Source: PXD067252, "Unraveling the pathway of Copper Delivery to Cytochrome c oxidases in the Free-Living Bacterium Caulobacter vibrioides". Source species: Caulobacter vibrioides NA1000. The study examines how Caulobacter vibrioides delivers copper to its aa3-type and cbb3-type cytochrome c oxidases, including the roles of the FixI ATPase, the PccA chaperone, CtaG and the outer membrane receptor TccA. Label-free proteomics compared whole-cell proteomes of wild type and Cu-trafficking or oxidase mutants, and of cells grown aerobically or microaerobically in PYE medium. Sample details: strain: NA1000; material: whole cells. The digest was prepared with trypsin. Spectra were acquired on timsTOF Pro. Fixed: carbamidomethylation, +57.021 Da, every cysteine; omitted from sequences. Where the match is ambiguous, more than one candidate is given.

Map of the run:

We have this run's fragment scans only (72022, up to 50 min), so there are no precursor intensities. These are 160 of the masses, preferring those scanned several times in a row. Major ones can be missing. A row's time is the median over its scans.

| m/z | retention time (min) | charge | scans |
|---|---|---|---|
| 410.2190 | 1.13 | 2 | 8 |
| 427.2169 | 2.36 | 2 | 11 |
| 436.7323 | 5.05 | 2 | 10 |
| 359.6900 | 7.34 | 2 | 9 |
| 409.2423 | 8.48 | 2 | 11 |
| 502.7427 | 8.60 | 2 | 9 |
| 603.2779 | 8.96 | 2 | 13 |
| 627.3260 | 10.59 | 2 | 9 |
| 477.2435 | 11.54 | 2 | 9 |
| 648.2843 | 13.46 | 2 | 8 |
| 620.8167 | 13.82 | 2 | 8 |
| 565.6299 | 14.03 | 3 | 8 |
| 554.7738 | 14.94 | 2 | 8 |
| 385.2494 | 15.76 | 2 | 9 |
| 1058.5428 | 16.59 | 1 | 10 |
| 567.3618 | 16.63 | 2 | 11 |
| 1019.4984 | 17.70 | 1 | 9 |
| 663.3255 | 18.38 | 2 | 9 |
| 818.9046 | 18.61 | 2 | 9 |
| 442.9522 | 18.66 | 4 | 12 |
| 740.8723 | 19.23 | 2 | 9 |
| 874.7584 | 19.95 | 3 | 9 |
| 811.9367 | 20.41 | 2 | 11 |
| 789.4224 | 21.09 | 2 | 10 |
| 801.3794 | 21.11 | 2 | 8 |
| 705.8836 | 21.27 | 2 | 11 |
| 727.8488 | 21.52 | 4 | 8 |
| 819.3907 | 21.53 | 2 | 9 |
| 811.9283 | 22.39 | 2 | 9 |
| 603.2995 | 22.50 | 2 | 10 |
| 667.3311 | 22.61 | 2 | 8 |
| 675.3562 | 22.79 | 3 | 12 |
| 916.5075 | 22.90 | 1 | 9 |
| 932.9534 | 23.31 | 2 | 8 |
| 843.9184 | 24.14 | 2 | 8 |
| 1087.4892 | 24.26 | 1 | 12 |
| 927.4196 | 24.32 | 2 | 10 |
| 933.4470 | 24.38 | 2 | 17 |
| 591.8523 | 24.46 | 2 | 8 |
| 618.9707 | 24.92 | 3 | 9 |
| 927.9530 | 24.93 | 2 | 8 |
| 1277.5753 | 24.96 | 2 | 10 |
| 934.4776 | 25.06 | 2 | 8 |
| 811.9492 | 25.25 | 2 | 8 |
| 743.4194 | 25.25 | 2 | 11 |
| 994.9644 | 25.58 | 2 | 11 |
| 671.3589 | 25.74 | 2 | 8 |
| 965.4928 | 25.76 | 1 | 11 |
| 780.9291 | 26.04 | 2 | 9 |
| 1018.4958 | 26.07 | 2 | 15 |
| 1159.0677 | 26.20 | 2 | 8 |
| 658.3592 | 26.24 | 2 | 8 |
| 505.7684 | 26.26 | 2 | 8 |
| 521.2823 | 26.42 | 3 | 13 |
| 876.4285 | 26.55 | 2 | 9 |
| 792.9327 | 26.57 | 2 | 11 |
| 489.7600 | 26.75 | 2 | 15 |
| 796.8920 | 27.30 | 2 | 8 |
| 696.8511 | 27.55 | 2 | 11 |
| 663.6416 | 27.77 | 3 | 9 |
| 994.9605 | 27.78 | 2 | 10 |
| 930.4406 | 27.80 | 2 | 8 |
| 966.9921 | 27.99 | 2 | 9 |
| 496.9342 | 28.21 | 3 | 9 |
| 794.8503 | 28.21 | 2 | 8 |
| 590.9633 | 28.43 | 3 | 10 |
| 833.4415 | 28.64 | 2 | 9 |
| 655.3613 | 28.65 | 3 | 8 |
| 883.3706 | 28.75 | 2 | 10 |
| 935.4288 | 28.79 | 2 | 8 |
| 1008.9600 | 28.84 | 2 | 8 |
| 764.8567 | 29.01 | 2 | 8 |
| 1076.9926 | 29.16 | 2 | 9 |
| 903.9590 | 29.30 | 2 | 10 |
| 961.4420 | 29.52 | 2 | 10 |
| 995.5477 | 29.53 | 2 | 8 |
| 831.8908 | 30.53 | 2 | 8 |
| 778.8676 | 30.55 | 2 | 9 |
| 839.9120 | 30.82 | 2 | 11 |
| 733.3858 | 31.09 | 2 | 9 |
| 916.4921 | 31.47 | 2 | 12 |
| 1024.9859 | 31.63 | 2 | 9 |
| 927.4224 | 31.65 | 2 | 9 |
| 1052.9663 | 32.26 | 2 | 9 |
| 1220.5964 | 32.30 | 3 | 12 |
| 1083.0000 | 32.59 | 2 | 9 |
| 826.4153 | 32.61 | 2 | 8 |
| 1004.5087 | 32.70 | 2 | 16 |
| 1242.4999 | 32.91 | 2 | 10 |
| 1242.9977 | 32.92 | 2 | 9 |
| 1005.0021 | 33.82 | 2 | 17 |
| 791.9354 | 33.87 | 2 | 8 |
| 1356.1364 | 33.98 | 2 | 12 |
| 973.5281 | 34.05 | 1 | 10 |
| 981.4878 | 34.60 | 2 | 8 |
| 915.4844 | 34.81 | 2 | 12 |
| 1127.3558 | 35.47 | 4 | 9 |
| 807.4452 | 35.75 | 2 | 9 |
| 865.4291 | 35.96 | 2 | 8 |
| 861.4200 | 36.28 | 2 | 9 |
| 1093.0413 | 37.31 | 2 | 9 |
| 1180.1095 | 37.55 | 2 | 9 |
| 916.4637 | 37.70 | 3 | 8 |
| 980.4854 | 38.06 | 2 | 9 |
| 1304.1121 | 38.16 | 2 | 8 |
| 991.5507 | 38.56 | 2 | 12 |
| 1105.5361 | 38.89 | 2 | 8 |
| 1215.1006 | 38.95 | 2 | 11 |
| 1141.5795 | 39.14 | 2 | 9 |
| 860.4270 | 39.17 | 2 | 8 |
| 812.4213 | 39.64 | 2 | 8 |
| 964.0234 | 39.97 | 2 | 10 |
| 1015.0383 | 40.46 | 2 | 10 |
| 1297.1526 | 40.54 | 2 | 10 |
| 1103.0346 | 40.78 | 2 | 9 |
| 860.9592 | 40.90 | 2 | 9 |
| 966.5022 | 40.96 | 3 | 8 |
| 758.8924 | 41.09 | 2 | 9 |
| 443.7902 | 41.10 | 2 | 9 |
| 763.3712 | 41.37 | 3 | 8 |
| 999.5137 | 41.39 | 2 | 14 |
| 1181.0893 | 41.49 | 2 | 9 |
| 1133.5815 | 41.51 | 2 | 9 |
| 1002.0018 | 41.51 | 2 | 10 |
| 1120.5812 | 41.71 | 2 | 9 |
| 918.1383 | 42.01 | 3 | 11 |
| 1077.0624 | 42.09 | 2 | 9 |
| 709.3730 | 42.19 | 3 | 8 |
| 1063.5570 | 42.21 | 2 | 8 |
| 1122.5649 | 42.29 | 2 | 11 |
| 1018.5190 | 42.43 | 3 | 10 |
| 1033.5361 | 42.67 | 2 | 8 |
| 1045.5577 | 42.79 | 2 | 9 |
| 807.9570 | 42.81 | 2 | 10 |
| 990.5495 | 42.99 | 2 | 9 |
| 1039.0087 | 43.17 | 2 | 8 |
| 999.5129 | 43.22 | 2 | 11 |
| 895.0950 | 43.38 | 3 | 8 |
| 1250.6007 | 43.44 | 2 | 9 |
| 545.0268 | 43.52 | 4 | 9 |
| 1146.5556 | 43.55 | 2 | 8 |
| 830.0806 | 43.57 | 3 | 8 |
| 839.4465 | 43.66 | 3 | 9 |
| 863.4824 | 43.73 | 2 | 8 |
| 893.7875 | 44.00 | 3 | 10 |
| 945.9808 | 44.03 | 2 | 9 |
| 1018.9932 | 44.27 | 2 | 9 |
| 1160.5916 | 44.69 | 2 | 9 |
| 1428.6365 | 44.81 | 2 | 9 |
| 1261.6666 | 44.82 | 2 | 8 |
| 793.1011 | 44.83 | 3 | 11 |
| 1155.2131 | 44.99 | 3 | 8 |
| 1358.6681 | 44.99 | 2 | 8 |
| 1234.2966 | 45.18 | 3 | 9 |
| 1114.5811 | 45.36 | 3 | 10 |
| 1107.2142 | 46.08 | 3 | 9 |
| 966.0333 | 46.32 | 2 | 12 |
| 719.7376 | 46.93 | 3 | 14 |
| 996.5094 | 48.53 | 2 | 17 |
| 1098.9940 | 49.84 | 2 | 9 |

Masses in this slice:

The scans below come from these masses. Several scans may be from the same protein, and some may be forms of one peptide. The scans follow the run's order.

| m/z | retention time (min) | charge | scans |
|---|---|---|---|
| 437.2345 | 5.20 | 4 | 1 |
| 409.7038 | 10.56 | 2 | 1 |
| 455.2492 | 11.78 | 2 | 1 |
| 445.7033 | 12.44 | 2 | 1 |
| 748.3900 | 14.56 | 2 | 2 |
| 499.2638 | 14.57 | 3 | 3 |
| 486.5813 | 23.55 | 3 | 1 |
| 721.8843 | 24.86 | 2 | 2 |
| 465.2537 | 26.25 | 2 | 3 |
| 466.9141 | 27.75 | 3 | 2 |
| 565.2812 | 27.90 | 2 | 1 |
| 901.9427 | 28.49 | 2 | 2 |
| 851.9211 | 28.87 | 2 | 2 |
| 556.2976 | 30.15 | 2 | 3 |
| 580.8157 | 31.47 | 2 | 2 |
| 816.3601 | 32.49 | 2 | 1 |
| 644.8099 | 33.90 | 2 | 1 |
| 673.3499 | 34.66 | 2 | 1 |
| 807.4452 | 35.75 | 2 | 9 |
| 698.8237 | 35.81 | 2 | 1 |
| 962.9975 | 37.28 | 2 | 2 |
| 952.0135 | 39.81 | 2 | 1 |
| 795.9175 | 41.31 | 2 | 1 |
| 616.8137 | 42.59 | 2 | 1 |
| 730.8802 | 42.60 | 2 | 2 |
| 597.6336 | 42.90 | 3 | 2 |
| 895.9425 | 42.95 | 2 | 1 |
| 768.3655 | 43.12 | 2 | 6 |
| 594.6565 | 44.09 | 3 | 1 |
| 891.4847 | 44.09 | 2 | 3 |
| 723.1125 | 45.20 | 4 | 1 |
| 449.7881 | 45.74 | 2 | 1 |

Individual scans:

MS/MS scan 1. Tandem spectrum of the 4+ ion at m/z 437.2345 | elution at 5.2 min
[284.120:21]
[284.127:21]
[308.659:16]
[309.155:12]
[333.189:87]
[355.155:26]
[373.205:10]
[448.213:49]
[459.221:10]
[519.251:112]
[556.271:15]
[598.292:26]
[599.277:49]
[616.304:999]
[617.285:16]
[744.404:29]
Call: SQIWTRLDGGSVLASR 40%
Fragment annotation:
| m/z | ion |
|---|---|
| 333.189 | y3 |
| 616.304 | b5 |
| 598.292 | b5-H2O |
| 599.277 | b5-NH3 |

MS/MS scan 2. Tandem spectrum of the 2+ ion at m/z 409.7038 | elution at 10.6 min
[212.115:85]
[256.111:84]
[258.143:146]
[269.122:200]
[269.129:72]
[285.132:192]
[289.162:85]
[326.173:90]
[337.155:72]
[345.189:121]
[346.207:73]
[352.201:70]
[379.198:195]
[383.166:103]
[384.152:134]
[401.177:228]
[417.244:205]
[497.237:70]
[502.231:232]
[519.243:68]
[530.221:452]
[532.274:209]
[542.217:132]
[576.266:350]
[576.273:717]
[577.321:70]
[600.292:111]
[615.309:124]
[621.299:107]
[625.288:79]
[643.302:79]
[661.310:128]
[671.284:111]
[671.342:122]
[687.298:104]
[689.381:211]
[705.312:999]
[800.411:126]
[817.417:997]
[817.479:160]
Call: IETNADR 55%
Fragment annotation:
| m/z | ion |
|---|---|
| 576.273 | y5 |
| 705.312 | y6 |
| 687.298 | y6-H2O |
| 326.173 | b3-H2O |

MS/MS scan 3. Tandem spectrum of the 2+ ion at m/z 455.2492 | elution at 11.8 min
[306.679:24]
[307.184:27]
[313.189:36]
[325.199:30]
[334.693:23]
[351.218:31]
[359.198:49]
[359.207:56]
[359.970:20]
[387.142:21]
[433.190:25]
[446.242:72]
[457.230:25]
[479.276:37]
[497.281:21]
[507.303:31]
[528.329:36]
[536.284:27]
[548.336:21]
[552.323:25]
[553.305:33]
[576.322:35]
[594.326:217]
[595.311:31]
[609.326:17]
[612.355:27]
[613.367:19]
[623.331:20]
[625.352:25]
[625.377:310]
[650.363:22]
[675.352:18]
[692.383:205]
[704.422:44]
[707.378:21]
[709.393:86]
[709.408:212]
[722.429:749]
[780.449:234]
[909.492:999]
Call: EAPPRPSR 98%
Fragment annotation:
| m/z | ion |
|---|---|
| 359.207 | y3 |
| 612.355 | y5 |
| 306.679 | y5++ |
| 709.408 | y6 |
| 780.449 | y7 |
| 692.383 | y6-NH3 |
| 446.242 | precursor-H2O++ |
| 909.492 | precursor |

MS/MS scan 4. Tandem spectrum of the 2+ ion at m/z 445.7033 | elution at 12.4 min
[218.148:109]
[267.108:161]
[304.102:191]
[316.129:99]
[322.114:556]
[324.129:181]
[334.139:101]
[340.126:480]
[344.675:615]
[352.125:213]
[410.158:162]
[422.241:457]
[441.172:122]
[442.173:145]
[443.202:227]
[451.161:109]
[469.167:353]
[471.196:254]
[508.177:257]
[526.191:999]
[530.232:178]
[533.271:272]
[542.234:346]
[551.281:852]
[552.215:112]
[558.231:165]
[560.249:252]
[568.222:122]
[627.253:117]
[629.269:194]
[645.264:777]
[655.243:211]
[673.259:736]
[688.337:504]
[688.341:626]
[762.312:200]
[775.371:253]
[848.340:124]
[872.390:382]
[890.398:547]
Call: DSHEGFAK 99%
Fragment annotation:
| m/z | ion |
|---|---|
| 218.148 | y2 |
| 422.241 | y4 |
| 551.281 | y5 |
| 688.341 | y6 |
| 344.675 | y6++ |
| 775.371 | y7 |
| 340.126 | b3 |
| 469.167 | b4 |
| 526.191 | b5 |
| 673.259 | b6 |
| 533.271 | y5-H2O |
| 322.114 | b3-H2O |
| 451.161 | b4-H2O |
| 508.177 | b5-H2O |
| 655.243 | b6-H2O |
| 441.172 | a4 |
| 645.264 | a6 |
| 890.398 | precursor |
| 267.108 | int. HE |
| 316.129 | int. EGF-H2O |
| 324.129 | int. HEG |
| 334.139 | int. EGF |
| 471.196 | int. HEGF |

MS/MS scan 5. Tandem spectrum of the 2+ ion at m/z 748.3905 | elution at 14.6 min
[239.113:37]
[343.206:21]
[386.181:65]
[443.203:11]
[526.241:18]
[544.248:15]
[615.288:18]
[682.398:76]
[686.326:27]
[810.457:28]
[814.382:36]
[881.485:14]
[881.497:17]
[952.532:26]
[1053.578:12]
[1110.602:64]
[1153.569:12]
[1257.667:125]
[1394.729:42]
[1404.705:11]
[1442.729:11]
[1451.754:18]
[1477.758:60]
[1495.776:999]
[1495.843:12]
Call: THFGTAAQPNKPAR 99%
Fragment annotation:
| m/z | ion |
|---|---|
| 343.206 | y3 |
| 682.398 | y6 |
| 810.457 | y7 |
| 881.497 | y8 |
| 952.532 | y9 |
| 1053.578 | y10 |
| 1110.602 | y11 |
| 1257.667 | y12 |
| 1394.729 | y13 |
| 239.113 | b2 |
| 386.181 | b3 |
| 443.203 | b4 |
| 544.248 | b5 |
| 615.288 | b6 |
| 686.326 | b7 |
| 814.382 | b8 |
| 1153.569 | b11 |
| 526.241 | b5-H2O |
| 1495.776 | precursor |

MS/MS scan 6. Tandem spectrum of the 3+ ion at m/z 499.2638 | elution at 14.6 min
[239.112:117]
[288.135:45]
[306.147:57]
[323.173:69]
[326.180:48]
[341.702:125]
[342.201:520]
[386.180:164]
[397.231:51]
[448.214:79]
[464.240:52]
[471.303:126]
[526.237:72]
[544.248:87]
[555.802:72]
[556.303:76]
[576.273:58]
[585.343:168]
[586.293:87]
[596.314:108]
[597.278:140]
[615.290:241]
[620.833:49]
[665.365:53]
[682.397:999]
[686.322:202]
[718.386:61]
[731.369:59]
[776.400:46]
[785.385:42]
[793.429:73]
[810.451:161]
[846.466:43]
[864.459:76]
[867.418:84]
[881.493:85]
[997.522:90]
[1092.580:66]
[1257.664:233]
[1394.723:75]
Same neutral mass as scan 5, at another charge and at about the same time. The peaks in common include that scan's b5, b6, b7, y6, y7, y8, y12 and y13.
Call: THFGTAAQPNKPAR 99%
Fragment annotation:
| m/z | ion |
|---|---|
| 471.303 | y4 |
| 585.343 | y5 |
| 682.397 | y6 |
| 341.702 | y6++ |
| 810.451 | y7 |
| 881.493 | y8 |
| 555.802 | y11++ |
| 1257.664 | y12 |
| 1394.723 | y13 |
| 239.112 | b2 |
| 386.180 | b3 |
| 544.248 | b5 |
| 615.290 | b6 |
| 686.322 | b7 |
| 326.180 | y3-NH3 |
| 665.365 | y6-NH3 |
| 793.429 | y7-NH3 |
| 864.459 | y8-NH3 |
| 1092.580 | y11-H2O |
| 526.237 | b5-H2O |
| 597.278 | b6-H2O |
| 556.303 | y11++ iso1 |

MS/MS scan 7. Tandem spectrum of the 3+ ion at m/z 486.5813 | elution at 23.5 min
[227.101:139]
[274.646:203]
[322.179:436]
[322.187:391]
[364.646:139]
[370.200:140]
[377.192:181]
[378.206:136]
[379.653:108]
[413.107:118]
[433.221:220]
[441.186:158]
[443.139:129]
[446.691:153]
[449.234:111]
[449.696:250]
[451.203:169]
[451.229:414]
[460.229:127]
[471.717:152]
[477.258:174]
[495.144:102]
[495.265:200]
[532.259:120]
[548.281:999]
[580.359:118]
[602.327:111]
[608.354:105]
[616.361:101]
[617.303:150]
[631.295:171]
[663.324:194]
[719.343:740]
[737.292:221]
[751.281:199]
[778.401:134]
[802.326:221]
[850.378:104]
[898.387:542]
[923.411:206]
Call: KHQTLMGNPEFR 99%
Fragment annotation:
| m/z | ion |
|---|---|
| 322.187 | y2 |
| 451.229 | y3 |
| 548.281 | y4 |
| 274.646 | y4++ |
| 719.343 | y6 |
| 850.378 | y7 |
| 495.265 | b4 |
| 608.354 | b5 |
| 370.200 | b6++ |
| 433.221 | y3-H2O |
| 377.192 | b3-NH3 |
| 477.258 | b4-H2O |
| 778.401 | b7-H2O |
| 580.359 | a5 |
| 227.101 | int. PE |

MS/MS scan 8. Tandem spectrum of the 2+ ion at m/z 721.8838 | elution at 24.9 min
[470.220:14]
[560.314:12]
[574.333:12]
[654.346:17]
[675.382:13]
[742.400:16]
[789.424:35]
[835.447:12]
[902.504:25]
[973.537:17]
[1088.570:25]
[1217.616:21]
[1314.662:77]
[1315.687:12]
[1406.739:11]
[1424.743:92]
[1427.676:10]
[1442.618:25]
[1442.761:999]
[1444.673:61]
Call: KPEDALNTINATR 99%
Fragment annotation:
| m/z | ion |
|---|---|
| 574.333 | y5 |
| 675.382 | y6 |
| 789.424 | y7 |
| 902.504 | y8 |
| 973.537 | y9 |
| 1088.570 | y10 |
| 1217.616 | y11 |
| 1314.662 | y12 |
| 470.220 | b4 |
| 654.346 | b6 |
| 1442.761 | precursor |

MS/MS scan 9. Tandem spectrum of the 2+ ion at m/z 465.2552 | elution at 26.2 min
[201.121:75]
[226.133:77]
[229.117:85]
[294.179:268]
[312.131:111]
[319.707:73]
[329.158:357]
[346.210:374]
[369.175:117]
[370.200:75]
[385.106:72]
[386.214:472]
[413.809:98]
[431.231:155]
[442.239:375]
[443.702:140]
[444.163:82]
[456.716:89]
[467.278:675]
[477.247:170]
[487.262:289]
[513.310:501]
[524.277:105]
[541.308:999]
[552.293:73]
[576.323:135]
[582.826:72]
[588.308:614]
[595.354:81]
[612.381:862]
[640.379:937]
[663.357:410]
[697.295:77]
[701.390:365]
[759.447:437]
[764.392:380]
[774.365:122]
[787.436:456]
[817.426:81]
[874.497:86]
Call: LDLTTPGGR 99%
Fragment annotation:
| m/z | ion |
|---|---|
| 386.214 | y4 |
| 487.262 | y5 |
| 588.308 | y6 |
| 701.390 | y7 |
| 229.117 | b2 |
| 201.121 | a2 |

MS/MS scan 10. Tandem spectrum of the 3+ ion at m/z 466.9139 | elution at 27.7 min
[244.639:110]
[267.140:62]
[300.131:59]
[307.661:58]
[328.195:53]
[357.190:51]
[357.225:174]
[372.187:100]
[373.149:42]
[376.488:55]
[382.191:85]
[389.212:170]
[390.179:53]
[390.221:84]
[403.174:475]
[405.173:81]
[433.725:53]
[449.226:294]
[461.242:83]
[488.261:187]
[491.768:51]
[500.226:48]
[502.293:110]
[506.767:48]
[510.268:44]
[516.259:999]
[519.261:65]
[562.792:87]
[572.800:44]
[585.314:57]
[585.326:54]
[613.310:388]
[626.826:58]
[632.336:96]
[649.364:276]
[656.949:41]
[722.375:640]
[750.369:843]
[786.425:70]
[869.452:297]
Call: MRDIPHFIGGQK 99%
Fragment annotation:
| m/z | ion |
|---|---|
| 389.212 | y4 |
| 502.293 | y5 |
| 649.364 | y6 |
| 786.425 | y7 |
| 403.174 | b3 |
| 516.259 | b4 |
| 613.310 | b5 |
| 750.369 | b6 |
| 449.226 | b7++ |
| 562.792 | b10++ |
| 626.826 | b11++ |
| 372.187 | y4-NH3 |
| 632.336 | y6-NH3 |
| 433.725 | y8-NH3++ |
| 488.261 | a4 |
| 585.314 | a5 |
| 722.375 | a6 |
| 461.242 | precursor-NH3+++ |

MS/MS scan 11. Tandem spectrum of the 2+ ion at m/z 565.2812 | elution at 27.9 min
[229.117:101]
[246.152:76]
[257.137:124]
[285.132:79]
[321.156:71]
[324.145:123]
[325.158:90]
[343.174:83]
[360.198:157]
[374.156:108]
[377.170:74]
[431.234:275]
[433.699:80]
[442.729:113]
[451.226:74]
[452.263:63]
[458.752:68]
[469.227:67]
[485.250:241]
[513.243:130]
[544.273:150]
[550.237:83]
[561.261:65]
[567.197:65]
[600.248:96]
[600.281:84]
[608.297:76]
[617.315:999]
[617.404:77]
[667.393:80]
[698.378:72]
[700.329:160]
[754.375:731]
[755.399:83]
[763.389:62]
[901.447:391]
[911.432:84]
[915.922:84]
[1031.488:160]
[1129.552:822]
Call: VEFHWAGGAR 99%
Fragment annotation:
| m/z | ion |
|---|---|
| 246.152 | y2 |
| 360.198 | y4 |
| 431.234 | y5 |
| 617.315 | y6 |
| 754.375 | y7 |
| 901.447 | y8 |
| 451.226 | y8++ |
| 229.117 | b2 |
| 513.243 | b4 |
| 343.174 | y4-NH3 |
| 600.281 | y6-NH3 |
| 433.699 | b8-H2O++ |
| 469.227 | b9-H2O++ |
| 485.250 | a4 |
| 1129.552 | precursor |
| 257.137 | int. FH-CO |
| 285.132 | int. FH |
| 324.145 | int. HW |

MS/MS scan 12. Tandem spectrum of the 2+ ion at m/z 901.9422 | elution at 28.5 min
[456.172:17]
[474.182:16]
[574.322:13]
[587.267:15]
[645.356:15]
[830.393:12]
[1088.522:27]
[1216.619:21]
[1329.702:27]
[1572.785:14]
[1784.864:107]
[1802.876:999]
Call: ETGADLKDAAGEAGQELK 90%
Fragment annotation:
| m/z | ion |
|---|---|
| 574.322 | y5 |
| 645.356 | y6 |
| 1088.522 | y11 |
| 1216.619 | y12 |
| 1329.702 | y13 |
| 1572.785 | y16 |
| 474.182 | b5 |
| 587.267 | b6 |
| 830.393 | b8 |
| 456.172 | b5-H2O |
| 1802.876 | precursor |

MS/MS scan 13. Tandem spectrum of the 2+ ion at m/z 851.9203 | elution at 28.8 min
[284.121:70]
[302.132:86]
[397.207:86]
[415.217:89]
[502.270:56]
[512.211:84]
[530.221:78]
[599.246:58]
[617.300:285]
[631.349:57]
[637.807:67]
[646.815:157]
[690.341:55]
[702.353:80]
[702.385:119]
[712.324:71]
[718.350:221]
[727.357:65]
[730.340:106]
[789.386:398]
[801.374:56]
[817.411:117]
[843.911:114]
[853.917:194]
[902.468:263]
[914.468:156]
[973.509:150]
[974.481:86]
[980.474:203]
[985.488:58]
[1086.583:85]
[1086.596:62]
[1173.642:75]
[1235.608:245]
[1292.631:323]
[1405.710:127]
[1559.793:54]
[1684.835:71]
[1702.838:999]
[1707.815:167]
Call: GQGASESLALATDAQGAR 90%
Fragment annotation:
| m/z | ion |
|---|---|
| 502.270 | y5 |
| 617.300 | y6 |
| 718.350 | y7 |
| 789.386 | y8 |
| 902.468 | y9 |
| 973.509 | y10 |
| 1086.596 | y11 |
| 1173.642 | y12 |
| 530.221 | b6 |
| 730.340 | b8 |
| 801.374 | b9 |
| 914.468 | b10 |
| 985.488 | b11 |
| 512.211 | b6-H2O |
| 599.246 | b7-H2O |
| 712.324 | b8-H2O |
| 1702.838 | precursor |

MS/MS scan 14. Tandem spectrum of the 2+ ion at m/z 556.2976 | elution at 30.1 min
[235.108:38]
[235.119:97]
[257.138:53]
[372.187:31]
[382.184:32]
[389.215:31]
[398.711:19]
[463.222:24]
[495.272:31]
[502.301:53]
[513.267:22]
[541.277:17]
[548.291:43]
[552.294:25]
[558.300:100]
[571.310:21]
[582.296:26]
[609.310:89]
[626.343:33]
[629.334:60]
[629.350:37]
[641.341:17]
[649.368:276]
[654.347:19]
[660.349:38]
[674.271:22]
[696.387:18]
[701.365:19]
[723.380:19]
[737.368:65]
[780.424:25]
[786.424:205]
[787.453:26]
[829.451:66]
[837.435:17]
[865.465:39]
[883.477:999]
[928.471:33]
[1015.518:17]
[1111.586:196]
Compared with scan 10, the neutral mass is about 287.14 Da lighter. The peaks in common include that scan's y4, y5, y6 and y7. Shifted by that mass: that scan's b6 to 463.222 (b4 here).
Call: DIPHFIGGQK 99%
Fragment annotation:
| m/z | ion |
|---|---|
| 389.215 | y4 |
| 502.301 | y5 |
| 649.368 | y6 |
| 786.424 | y7 |
| 883.477 | y8 |
| 463.222 | b4 |
| 723.380 | b6 |
| 837.435 | b8 |
| 372.187 | y4-NH3 |
| 1111.586 | precursor |
| 235.119 | int. PH |
| 495.272 | int. IPHF |
| 552.294 | int. PHFIG |
| 609.310 | int. PHFIGG |

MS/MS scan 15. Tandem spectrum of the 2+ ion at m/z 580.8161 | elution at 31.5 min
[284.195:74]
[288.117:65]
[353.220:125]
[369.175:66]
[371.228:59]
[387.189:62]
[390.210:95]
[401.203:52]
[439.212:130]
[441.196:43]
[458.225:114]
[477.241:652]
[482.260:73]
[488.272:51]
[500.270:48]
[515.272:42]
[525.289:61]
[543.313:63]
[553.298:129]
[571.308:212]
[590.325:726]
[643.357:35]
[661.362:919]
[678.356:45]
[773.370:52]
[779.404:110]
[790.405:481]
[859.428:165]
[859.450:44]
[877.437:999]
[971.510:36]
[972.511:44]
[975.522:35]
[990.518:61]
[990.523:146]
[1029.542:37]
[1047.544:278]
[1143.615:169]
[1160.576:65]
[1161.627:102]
Call: LGLSEALSSQR 99%
Fragment annotation:
| m/z | ion |
|---|---|
| 390.210 | y3 |
| 477.241 | y4 |
| 590.325 | y5 |
| 661.362 | y6 |
| 790.405 | y7 |
| 877.437 | y8 |
| 990.523 | y9 |
| 1047.544 | y10 |
| 284.195 | b3 |
| 371.228 | b4 |
| 500.270 | b5 |
| 571.308 | b6 |
| 643.357 | y6-H2O |
| 387.189 | y7-NH3++ |
| 859.428 | y8-H2O |
| 972.511 | y9-H2O |
| 515.272 | y10-H2O++ |
| 353.220 | b4-H2O |
| 482.260 | b5-H2O |
| 553.298 | b6-H2O |
| 543.313 | a6 |
| 288.117 | int. SEA |
| 401.203 | int. LSEA |

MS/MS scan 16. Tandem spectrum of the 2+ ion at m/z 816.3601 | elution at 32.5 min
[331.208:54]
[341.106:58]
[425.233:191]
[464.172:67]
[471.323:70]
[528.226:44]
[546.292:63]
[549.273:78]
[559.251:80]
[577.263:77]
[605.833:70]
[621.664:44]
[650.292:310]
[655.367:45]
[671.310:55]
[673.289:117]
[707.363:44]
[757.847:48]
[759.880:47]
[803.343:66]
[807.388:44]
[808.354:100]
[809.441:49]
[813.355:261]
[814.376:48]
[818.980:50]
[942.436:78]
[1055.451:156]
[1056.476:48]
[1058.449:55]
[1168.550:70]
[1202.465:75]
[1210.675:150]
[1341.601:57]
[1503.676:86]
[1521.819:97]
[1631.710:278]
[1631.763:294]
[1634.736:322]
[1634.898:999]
Call: SGFGDLNQYGM[Oxidation]DGVR 90%
Fragment annotation:
| m/z | ion |
|---|---|
| 331.208 | y3 |
| 650.292 | y6 |
| 813.355 | y7 |
| 1055.451 | y9 |
| 528.226 | y9++ |
| 1168.550 | y10 |
| 464.172 | b5 |
| 577.263 | b6 |
| 559.251 | b6-H2O |
| 673.289 | b7-H2O |
| 1631.710 | precursor |

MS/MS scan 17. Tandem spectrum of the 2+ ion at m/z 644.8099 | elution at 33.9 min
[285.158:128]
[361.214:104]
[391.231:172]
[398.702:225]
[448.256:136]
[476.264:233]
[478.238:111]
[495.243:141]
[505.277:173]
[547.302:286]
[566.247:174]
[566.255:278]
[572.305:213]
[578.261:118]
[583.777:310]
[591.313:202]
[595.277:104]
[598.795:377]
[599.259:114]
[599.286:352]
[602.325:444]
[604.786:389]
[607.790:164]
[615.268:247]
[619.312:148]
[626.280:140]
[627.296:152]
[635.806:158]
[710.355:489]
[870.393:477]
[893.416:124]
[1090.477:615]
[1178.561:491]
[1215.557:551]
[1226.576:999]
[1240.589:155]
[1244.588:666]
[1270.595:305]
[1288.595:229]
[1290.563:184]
Call: VVGYCYAGPFR 99%
Fragment annotation:
| m/z | ion |
|---|---|
| 476.264 | y4 |
| 547.302 | y5 |
| 710.355 | y6 |
| 1090.477 | y9 |
| 595.277 | y10++ |
| 870.393 | b8 |
| 635.806 | precursor-H2O++ |

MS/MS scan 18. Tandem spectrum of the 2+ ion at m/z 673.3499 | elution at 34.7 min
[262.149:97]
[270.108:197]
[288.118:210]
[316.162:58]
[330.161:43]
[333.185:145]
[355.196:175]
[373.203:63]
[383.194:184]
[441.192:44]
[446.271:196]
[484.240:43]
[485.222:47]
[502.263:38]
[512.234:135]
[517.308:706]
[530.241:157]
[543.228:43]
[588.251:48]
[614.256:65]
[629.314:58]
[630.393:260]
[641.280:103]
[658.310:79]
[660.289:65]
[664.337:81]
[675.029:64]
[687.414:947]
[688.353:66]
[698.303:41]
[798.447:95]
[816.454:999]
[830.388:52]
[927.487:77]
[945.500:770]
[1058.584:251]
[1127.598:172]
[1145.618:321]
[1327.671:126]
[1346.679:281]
Call: AESLEEGIALASR 99%
Fragment annotation:
| m/z | ion |
|---|---|
| 262.149 | y2 |
| 333.185 | y3 |
| 446.271 | y4 |
| 517.308 | y5 |
| 630.393 | y6 |
| 687.414 | y7 |
| 816.454 | y8 |
| 945.500 | y9 |
| 1058.584 | y10 |
| 1145.618 | y11 |
| 288.118 | b3 |
| 530.241 | b5 |
| 316.162 | y3-NH3 |
| 798.447 | y8-H2O |
| 927.487 | y9-H2O |
| 1127.598 | y11-H2O |
| 629.314 | y12-NH3++ |
| 270.108 | b3-H2O |
| 383.194 | b4-H2O |
| 512.234 | b5-H2O |
| 641.280 | b6-H2O |
| 698.303 | b7-H2O |
| 664.337 | precursor-H2O++ |

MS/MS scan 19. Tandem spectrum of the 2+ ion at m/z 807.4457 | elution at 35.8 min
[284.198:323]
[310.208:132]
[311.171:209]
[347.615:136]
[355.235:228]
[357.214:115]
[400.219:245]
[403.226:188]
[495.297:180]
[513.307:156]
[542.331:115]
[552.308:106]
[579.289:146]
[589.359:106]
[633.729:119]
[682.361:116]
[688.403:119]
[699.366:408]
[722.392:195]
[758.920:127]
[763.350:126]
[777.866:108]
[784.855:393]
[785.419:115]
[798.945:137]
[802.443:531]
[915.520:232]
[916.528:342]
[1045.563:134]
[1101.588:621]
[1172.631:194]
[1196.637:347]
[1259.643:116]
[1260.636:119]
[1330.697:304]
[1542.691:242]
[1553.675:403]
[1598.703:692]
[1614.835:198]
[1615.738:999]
Call: VALASAGELNTAIANAK 99%
Fragment annotation:
| m/z | ion |
|---|---|
| 403.226 | y4 |
| 688.403 | y7 |
| 802.443 | y8 |
| 915.520 | y9 |
| 1101.588 | y11 |
| 1172.631 | y12 |
| 1259.643 | y13 |
| 1330.697 | y14 |
| 722.392 | y15++ |
| 284.198 | b3 |
| 355.235 | b4 |
| 513.307 | b6 |
| 699.366 | b8 |
| 785.419 | y8-NH3 |
| 495.297 | b6-H2O |
| 552.308 | b7-H2O |
| 798.945 | precursor-NH3++ |
| 357.214 | int. TAIA |
| 400.219 | int. LNTA |
| 1260.636 | y13 iso1 |

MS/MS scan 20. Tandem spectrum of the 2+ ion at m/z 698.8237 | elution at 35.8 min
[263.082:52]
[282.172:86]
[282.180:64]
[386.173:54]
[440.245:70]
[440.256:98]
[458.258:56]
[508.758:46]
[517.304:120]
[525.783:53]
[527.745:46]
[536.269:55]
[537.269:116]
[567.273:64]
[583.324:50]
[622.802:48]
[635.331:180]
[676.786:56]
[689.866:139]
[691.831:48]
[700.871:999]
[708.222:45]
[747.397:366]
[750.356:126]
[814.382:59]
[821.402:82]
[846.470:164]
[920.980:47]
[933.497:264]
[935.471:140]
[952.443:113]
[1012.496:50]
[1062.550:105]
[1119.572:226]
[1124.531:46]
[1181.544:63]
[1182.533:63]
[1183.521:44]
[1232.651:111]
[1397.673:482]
Call: SQGATMADVVMMR 90%
Fragment annotation:
| m/z | ion |
|---|---|
| 536.269 | y4 |
| 635.331 | y5 |
| 750.356 | y6 |
| 821.402 | y7 |
| 952.443 | y8 |
| 1124.531 | y10 |
| 1181.544 | y11 |

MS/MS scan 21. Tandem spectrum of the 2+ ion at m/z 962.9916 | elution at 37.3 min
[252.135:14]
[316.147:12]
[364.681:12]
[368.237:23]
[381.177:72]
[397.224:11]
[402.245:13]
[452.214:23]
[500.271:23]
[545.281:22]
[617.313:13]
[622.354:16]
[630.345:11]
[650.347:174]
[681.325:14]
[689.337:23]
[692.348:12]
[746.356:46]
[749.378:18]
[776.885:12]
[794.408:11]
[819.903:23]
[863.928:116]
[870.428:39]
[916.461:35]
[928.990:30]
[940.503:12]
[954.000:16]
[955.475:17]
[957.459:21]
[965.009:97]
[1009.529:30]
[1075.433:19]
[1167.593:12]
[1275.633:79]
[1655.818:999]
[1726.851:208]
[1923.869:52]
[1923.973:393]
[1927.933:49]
Call: VVAPPGEPYVAVGSGPSWR 90%
Fragment annotation:
| m/z | ion |
|---|---|
| 545.281 | y4 |
| 689.337 | y6 |
| 746.356 | y7 |
| 916.461 | y9 |
| 1275.633 | y12 |
| 1655.818 | y16 |
| 1726.851 | y17 |
| 863.928 | y17++ |
| 650.347 | b7 |
| 1009.529 | b10 |
| 819.903 | y16-NH3++ |
| 622.354 | a7 |
| 954.000 | precursor-H2O++ |
| 252.135 | int. PPG |
| 381.177 | int. PPGE |

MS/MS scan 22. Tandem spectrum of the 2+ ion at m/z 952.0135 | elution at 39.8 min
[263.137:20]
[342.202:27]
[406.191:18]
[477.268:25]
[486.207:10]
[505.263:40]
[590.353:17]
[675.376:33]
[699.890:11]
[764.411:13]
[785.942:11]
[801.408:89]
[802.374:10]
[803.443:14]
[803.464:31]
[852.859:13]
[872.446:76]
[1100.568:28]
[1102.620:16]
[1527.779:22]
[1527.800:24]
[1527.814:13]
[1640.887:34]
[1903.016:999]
Call: YVIELGKDLAPLTDAER 90%
Fragment annotation:
| m/z | ion |
|---|---|
| 801.408 | y7 |
| 872.446 | y8 |
| 1100.568 | y10 |
| 699.890 | y13++ |
| 1527.800 | y14 |
| 764.411 | y14++ |
| 1640.887 | y15 |
| 263.137 | b2 |
| 505.263 | b4 |
| 675.376 | b6 |
| 803.464 | b7 |
| 1102.620 | b10 |
| 477.268 | a4 |
| 1903.016 | precursor |
| 342.202 | int. VIE |

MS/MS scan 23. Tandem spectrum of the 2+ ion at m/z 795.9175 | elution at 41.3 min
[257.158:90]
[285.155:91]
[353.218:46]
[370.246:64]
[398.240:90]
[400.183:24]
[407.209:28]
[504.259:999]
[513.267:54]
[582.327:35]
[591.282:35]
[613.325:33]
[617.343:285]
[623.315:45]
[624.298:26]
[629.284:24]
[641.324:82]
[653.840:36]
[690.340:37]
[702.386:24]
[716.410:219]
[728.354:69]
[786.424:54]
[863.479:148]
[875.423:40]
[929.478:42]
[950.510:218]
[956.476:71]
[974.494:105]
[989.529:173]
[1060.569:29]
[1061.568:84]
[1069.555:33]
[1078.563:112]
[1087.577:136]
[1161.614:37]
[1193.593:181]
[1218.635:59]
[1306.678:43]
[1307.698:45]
Call: GGAVLDQSFVIPTMR 99%
Fragment annotation:
| m/z | ion |
|---|---|
| 407.209 | y3 |
| 504.259 | y4 |
| 617.343 | y5 |
| 716.410 | y6 |
| 863.479 | y7 |
| 950.510 | y8 |
| 1078.563 | y9 |
| 1193.593 | y10 |
| 1306.678 | y11 |
| 653.840 | y11++ |
| 285.155 | b4 |
| 398.240 | b5 |
| 513.267 | b6 |
| 641.324 | b7 |
| 728.354 | b8 |
| 875.423 | b9 |
| 974.494 | b10 |
| 1087.577 | b11 |
| 623.315 | b7-H2O |
| 624.298 | b7-NH3 |
| 956.476 | b10-H2O |
| 1069.555 | b11-H2O |
| 257.158 | a4 |
| 370.246 | a5 |
| 613.325 | a7 |

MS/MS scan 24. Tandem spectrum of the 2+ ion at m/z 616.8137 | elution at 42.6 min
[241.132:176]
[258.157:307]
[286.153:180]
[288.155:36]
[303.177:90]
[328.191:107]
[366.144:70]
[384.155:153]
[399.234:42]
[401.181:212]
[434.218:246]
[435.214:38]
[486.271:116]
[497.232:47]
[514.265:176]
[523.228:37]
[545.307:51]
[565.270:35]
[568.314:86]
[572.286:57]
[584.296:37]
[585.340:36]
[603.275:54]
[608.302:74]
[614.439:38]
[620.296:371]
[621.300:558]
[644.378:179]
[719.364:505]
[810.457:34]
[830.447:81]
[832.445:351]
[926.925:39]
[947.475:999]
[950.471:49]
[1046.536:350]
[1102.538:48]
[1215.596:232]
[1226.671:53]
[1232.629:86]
Call: WVDLVWMQR 99%
Fragment annotation:
| m/z | ion |
|---|---|
| 303.177 | y2 |
| 434.218 | y3 |
| 620.296 | y4 |
| 719.364 | y5 |
| 832.445 | y6 |
| 947.475 | y7 |
| 1046.536 | y8 |
| 286.153 | b2 |
| 401.181 | b3 |
| 514.265 | b4 |
| 603.275 | y4-NH3 |
| 258.157 | a2 |
| 486.271 | a4 |
| 608.302 | precursor-NH3++ |
| 1232.629 | precursor |

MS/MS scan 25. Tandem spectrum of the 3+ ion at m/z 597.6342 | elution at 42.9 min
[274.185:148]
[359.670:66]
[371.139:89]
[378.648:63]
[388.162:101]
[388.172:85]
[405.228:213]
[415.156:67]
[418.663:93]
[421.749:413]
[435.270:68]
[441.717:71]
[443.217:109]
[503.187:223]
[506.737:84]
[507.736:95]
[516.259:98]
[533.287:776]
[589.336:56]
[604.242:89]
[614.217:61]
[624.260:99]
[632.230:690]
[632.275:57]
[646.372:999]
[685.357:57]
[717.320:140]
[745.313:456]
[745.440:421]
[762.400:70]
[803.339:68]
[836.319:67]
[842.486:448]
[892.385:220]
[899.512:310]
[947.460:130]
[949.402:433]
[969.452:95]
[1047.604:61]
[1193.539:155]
Call: SYHDEIFGPVLQMVR 99%
Fragment annotation:
| m/z | ion |
|---|---|
| 274.185 | y2 |
| 405.228 | y3 |
| 533.287 | y4 |
| 646.372 | y5 |
| 745.440 | y6 |
| 842.486 | y7 |
| 421.749 | y7++ |
| 899.512 | y8 |
| 388.162 | b3 |
| 503.187 | b4 |
| 632.230 | b5 |
| 745.313 | b6 |
| 892.385 | b7 |
| 949.402 | b8 |
| 516.259 | y4-NH3 |
| 614.217 | b5-H2O |
| 717.320 | a6 |

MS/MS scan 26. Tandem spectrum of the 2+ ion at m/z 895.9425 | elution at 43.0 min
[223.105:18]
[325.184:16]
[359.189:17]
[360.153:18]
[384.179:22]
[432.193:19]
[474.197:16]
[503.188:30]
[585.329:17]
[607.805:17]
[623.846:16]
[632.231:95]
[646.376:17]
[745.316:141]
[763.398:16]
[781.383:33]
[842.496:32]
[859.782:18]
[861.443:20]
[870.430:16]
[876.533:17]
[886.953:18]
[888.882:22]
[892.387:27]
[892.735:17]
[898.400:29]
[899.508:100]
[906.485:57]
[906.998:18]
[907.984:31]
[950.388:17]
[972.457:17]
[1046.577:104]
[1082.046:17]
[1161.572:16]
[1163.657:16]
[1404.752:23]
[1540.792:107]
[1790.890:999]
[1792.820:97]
The same neutral mass as scan 25, at another charge and at about the same time. Recurring here: that scan's b4, b5, b6, b7, y5, y7 and y8.
Call: SYHDEIFGPVLQMVR 99%
Fragment annotation:
| m/z | ion |
|---|---|
| 646.376 | y5 |
| 842.496 | y7 |
| 899.508 | y8 |
| 1046.577 | y9 |
| 1540.792 | y13 |
| 503.188 | b4 |
| 632.231 | b5 |
| 745.316 | b6 |
| 892.387 | b7 |
| 223.105 | a2 |
| 886.953 | precursor-H2O++ |
| 1790.890 | precursor |

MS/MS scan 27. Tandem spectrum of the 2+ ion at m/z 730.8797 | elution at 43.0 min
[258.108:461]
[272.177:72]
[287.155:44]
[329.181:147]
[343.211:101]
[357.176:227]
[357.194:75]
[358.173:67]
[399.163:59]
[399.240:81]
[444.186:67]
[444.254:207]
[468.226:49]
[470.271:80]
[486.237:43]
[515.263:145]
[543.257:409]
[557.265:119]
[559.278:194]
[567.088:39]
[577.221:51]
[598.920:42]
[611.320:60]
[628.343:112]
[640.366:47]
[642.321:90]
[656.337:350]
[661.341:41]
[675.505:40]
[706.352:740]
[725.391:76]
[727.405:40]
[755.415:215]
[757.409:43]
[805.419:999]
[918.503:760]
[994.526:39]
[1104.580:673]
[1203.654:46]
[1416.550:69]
Call: GEAVWIVFDTPAR 99%
Fragment annotation:
| m/z | ion |
|---|---|
| 343.211 | y3 |
| 444.254 | y4 |
| 559.278 | y5 |
| 706.352 | y6 |
| 805.419 | y7 |
| 918.503 | y8 |
| 1104.580 | y9 |
| 1203.654 | y10 |
| 258.108 | b3 |
| 357.176 | b4 |
| 543.257 | b5 |
| 656.337 | b6 |
| 755.415 | b7 |
| 329.181 | a4 |
| 515.263 | a5 |
| 628.343 | a6 |
| 357.194 | int. AVW |
| 399.240 | int. VWI |
| 486.237 | int. EAVW |

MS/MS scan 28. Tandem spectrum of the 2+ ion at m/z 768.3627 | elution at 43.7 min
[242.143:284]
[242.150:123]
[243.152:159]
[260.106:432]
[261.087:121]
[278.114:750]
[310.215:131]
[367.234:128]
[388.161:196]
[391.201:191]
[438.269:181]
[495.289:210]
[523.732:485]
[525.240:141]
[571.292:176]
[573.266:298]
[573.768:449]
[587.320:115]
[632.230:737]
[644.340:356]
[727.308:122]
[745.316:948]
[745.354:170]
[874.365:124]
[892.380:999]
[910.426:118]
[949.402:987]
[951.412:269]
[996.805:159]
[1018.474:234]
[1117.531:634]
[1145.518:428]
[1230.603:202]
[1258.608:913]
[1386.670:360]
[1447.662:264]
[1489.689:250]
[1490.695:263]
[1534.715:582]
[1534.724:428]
Relative to scan 26, this peptide measures about 255.16 Da lighter. Recurring here: scan 26's b5, b6 and b7. Shifted by that mass: scan 26's y8 to 644.340 (y6 here).
Call: SYHDEIFGPVLQM 99%
Fragment annotation:
| m/z | ion |
|---|---|
| 278.114 | y2 |
| 391.201 | y3 |
| 587.320 | y5 |
| 644.340 | y6 |
| 388.161 | b3 |
| 632.230 | b5 |
| 745.316 | b6 |
| 892.380 | b7 |
| 949.402 | b8 |
| 523.732 | b9++ |
| 1145.518 | b10 |
| 573.266 | b10++ |
| 1258.608 | b11 |
| 1386.670 | b12 |
| 260.106 | y2-H2O |
| 261.087 | y2-NH3 |
| 727.308 | b6-H2O |
| 874.365 | b7-H2O |
| 1117.531 | a10 |
| 242.150 | int. LQ |
| 367.234 | int. GPVL |
| 438.269 | int. PVLQ |

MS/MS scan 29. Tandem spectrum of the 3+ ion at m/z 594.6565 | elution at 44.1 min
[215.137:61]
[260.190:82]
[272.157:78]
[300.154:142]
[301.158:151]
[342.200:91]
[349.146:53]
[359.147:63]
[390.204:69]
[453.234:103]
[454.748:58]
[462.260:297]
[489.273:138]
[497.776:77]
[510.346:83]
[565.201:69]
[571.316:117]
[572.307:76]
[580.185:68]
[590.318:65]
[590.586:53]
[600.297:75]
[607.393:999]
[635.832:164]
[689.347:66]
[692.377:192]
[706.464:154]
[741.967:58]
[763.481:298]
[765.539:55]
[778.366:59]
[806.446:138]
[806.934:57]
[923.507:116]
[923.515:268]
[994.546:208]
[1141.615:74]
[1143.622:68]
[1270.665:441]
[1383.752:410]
Call: GLEVIEFACGVPHLLK 99%
Fragment annotation:
| m/z | ion |
|---|---|
| 510.346 | y4 |
| 607.393 | y5 |
| 706.464 | y6 |
| 763.481 | y7 |
| 923.515 | y8 |
| 462.260 | y8++ |
| 994.546 | y9 |
| 497.776 | y9++ |
| 1141.615 | y10 |
| 571.316 | y10++ |
| 1270.665 | y11 |
| 635.832 | y11++ |
| 1383.752 | y12 |
| 692.377 | y12++ |
| 806.446 | y14++ |
| 300.154 | b3 |
| 489.273 | y9-NH3++ |
| 272.157 | a3 |
| 342.200 | int. LEV |
| 390.204 | int. IEF |

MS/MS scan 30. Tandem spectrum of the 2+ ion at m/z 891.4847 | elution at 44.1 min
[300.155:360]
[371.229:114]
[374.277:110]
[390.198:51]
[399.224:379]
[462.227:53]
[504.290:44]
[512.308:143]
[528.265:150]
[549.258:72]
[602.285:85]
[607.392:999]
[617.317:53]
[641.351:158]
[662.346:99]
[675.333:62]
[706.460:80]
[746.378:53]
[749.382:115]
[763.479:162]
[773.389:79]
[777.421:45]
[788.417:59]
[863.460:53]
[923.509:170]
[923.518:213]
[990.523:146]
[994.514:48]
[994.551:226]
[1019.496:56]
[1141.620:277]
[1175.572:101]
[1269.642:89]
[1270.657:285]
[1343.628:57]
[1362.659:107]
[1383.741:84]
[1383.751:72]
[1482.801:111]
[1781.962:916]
Same neutral mass as scan 29, in a different charge state and at about the same time. Shared peaks include that scan's y5, y6, y7, y8, y9, y10, y11 and y12.
Call: GLEVIEFACGVPHLLK 99%
Fragment annotation:
| m/z | ion |
|---|---|
| 607.392 | y5 |
| 706.460 | y6 |
| 763.479 | y7 |
| 923.509 | y8 |
| 994.551 | y9 |
| 1141.620 | y10 |
| 1270.657 | y11 |
| 1383.741 | y12 |
| 1482.801 | y13 |
| 300.155 | b3 |
| 399.224 | b4 |
| 512.308 | b5 |
| 641.351 | b6 |
| 788.417 | b7 |
| 1019.496 | b9 |
| 1175.572 | b11 |
| 371.229 | a4 |
| 1781.962 | precursor |

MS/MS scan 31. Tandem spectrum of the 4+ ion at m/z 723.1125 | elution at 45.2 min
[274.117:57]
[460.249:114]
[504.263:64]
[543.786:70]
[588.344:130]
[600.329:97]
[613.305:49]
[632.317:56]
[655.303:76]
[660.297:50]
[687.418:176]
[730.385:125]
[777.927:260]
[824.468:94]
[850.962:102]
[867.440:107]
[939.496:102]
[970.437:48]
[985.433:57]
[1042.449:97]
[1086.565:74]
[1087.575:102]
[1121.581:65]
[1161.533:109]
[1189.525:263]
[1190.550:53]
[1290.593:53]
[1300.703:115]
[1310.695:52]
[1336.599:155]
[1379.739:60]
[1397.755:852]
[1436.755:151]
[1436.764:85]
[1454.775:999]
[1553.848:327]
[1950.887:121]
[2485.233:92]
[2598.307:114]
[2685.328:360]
Call: GFSLQGHEEGFFVGPTLFDHVKPTSR 99%
Fragment annotation:
| m/z | ion |
|---|---|
| 460.249 | y4 |
| 588.344 | y5 |
| 687.418 | y6 |
| 824.468 | y7 |
| 939.496 | y8 |
| 1086.565 | y9 |
| 543.786 | y9++ |
| 600.329 | y10++ |
| 1300.703 | y11 |
| 1397.755 | y12 |
| 1454.775 | y13 |
| 1553.848 | y14 |
| 850.962 | y15++ |
| 2485.233 | y22 |
| 2598.307 | y23 |
| 2685.328 | y24 |
| 985.433 | b9 |
| 1042.449 | b10 |
| 1189.525 | b11 |
| 1336.599 | b12 |
| 1379.739 | y12-H2O |
| 1436.764 | y13-H2O |
| 274.117 | b3-H2O |
| 660.297 | b12-NH3++ |
| 1161.533 | a11 |

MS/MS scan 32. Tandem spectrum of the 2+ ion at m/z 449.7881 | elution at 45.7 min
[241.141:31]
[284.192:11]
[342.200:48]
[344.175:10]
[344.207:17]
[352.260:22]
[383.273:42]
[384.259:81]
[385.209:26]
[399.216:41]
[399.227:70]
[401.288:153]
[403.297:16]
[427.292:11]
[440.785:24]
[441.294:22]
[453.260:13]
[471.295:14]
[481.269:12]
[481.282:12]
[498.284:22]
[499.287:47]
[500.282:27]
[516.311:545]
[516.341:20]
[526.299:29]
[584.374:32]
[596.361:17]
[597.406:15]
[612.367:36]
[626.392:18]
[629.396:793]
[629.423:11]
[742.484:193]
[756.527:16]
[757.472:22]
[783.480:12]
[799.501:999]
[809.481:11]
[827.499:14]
Call: VGILDLLR 99%
Fragment annotation:
| m/z | ion |
|---|---|
| 401.288 | y3 |
| 516.311 | y4 |
| 629.396 | y5 |
| 742.484 | y6 |
| 799.501 | y7 |
| 383.273 | b4 |
| 498.284 | b5 |
| 384.259 | y3-NH3 |
| 499.287 | y4-NH3 |
| 612.367 | y5-NH3 |
| 440.785 | precursor-H2O++ |
| 342.200 | int. ILD |

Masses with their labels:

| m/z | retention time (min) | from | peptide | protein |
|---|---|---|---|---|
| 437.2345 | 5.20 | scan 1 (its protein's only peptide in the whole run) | SQIWTRLDGGSVLASR (only a guess) | DUF2147 domain-containing protein (A0A0H3J445), if the peptide is right (rests on one peptide) |
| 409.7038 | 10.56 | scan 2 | IETNADR (uncertain) | a variant or close relative of DctA-YdbH superfamily protein (A0A0H3CCS4), if the peptide is right |
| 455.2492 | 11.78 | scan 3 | EAPPRPSR | pflI |
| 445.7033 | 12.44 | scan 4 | DSHEGFAK | pflI |
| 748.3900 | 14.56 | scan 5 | THFGTAAQPNKPAR | Endoribonuclease L-PSP (A0A0H3C8R2) |
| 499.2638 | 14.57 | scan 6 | THFGTAAQPNKPAR | Endoribonuclease L-PSP (A0A0H3C8R2) |
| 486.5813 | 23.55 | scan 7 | KHQTLMGNPEFR | Endoglucanase H (A0A0H3C9N9) |
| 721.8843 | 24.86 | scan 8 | KPEDALNTINATR | Endoglucanase H (A0A0H3C9N9) |
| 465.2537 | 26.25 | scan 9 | LDLTTPGGR | DctA-YdbH superfamily protein (A0A0H3CCS4) |
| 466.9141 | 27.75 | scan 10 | MRDIPHFIGGQK | iolA |
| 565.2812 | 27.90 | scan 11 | VEFHWAGGAR | Endoglucanase H (A0A0H3C9N9) |
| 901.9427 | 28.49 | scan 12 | ETGADLKDAAGEAGQELK | Conserved cell surface protein (A0A0H3C471) |
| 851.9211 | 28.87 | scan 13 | GQGASESLALATDAQGAR | DctA-YdbH superfamily protein (A0A0H3CCS4) |
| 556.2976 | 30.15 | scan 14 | DIPHFIGGQK | iolA |
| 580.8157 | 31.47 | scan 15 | LGLSEALSSQR | sufE |
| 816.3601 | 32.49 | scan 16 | SGFGDLNQYGM[Oxidation]DGVR | iolA |
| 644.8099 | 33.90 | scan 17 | VVGYCYAGPFR | Phosphinothricin N-acetyltransferase (A0A0H3C6W1) |
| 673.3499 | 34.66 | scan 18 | AESLEEGIALASR | iolA |
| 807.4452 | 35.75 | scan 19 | VALASAGELNTAIANAK | iolA |
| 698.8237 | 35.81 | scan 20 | SQGATMADVVMMR | Endoribonuclease L-PSP (A0A0H3C8R2) |
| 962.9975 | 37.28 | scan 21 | VVAPPGEPYVAVGSGPSWR | Endoglucanase H (A0A0H3C9N9) |
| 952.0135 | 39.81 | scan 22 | YVIELGKDLAPLTDAER | sufE |
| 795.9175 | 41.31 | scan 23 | GGAVLDQSFVIPTMR | iolA |
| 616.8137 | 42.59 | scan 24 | WVDLVWMQR | Phosphinothricin N-acetyltransferase (A0A0H3C6W1) |
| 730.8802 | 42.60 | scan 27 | GEAVWIVFDTPAR | Endoglucanase H (A0A0H3C9N9) |
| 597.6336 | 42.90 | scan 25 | SYHDEIFGPVLQMVR | iolA |
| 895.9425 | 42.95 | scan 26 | SYHDEIFGPVLQMVR | iolA |
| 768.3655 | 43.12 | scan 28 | SYHDEIFGPVLQM | iolA |
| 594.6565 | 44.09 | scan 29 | GLEVIEFACGVPHLLK | iolA |
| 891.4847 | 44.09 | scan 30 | GLEVIEFACGVPHLLK | iolA |
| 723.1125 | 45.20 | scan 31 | GFSLQGHEEGFFVGPTLFDHVKPTSR | iolA |
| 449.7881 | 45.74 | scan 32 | VGILDLLR | DctA-YdbH superfamily protein (A0A0H3CCS4) |

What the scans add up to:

- Scans 3 and 4: 2 peptides of Polar flagellum positioning protein pflI (pflI, A0A0H3CB90). These scans cover residues 35-42 and 105-112 of its 194 residues.
- Scans 5, 6 and 20: 2 peptides of Endoribonuclease L-PSP (CCNA_01143, A0A0H3C8R2). These scans cover residues 86-98 and 122-135 of its 160 residues.
- Scans 7, 8, 11, 21 and 27: 5 peptides of Endoglucanase H (CCNA_02137, A0A0H3C9N9). These scans cover residues 50-59, 193-205, 234-252, 448-459 and 774-786 of its 958 residues.
- Scans 9, 13 and 32: 3 peptides of DctA-YdbH superfamily protein (CCNA_03665, A0A0H3CCS4). These scans cover residues 172-180, 380-397 and 1020-1027 of its 1079 residues. Scan 2 may belong here too.
- Scans 10, 14, 16, 18, 19, 23, 25, 26, 28, 29, 30 and 31: 10 peptides of methylmalonate-semialdehyde dehydrogenase (CoA acylating) (iolA, A0A0H3C960). These scans cover residues 2-13, 36-52, 106-121, 354-407, 457-471 and 486-500 of its 500 residues.
- Scans 15 and 22: 2 peptides of Cysteine desulfurase subunit SufE (sufE, A0A0H3C7C1). These scans cover residues 28-44 and 111-121 of its 141 residues.
- Scans 17 and 24: 2 peptides of Phosphinothricin N-acetyltransferase (CCNA_00984, A0A0H3C6W1). These scans cover residues 64-74 and 155-163 of its 183 residues.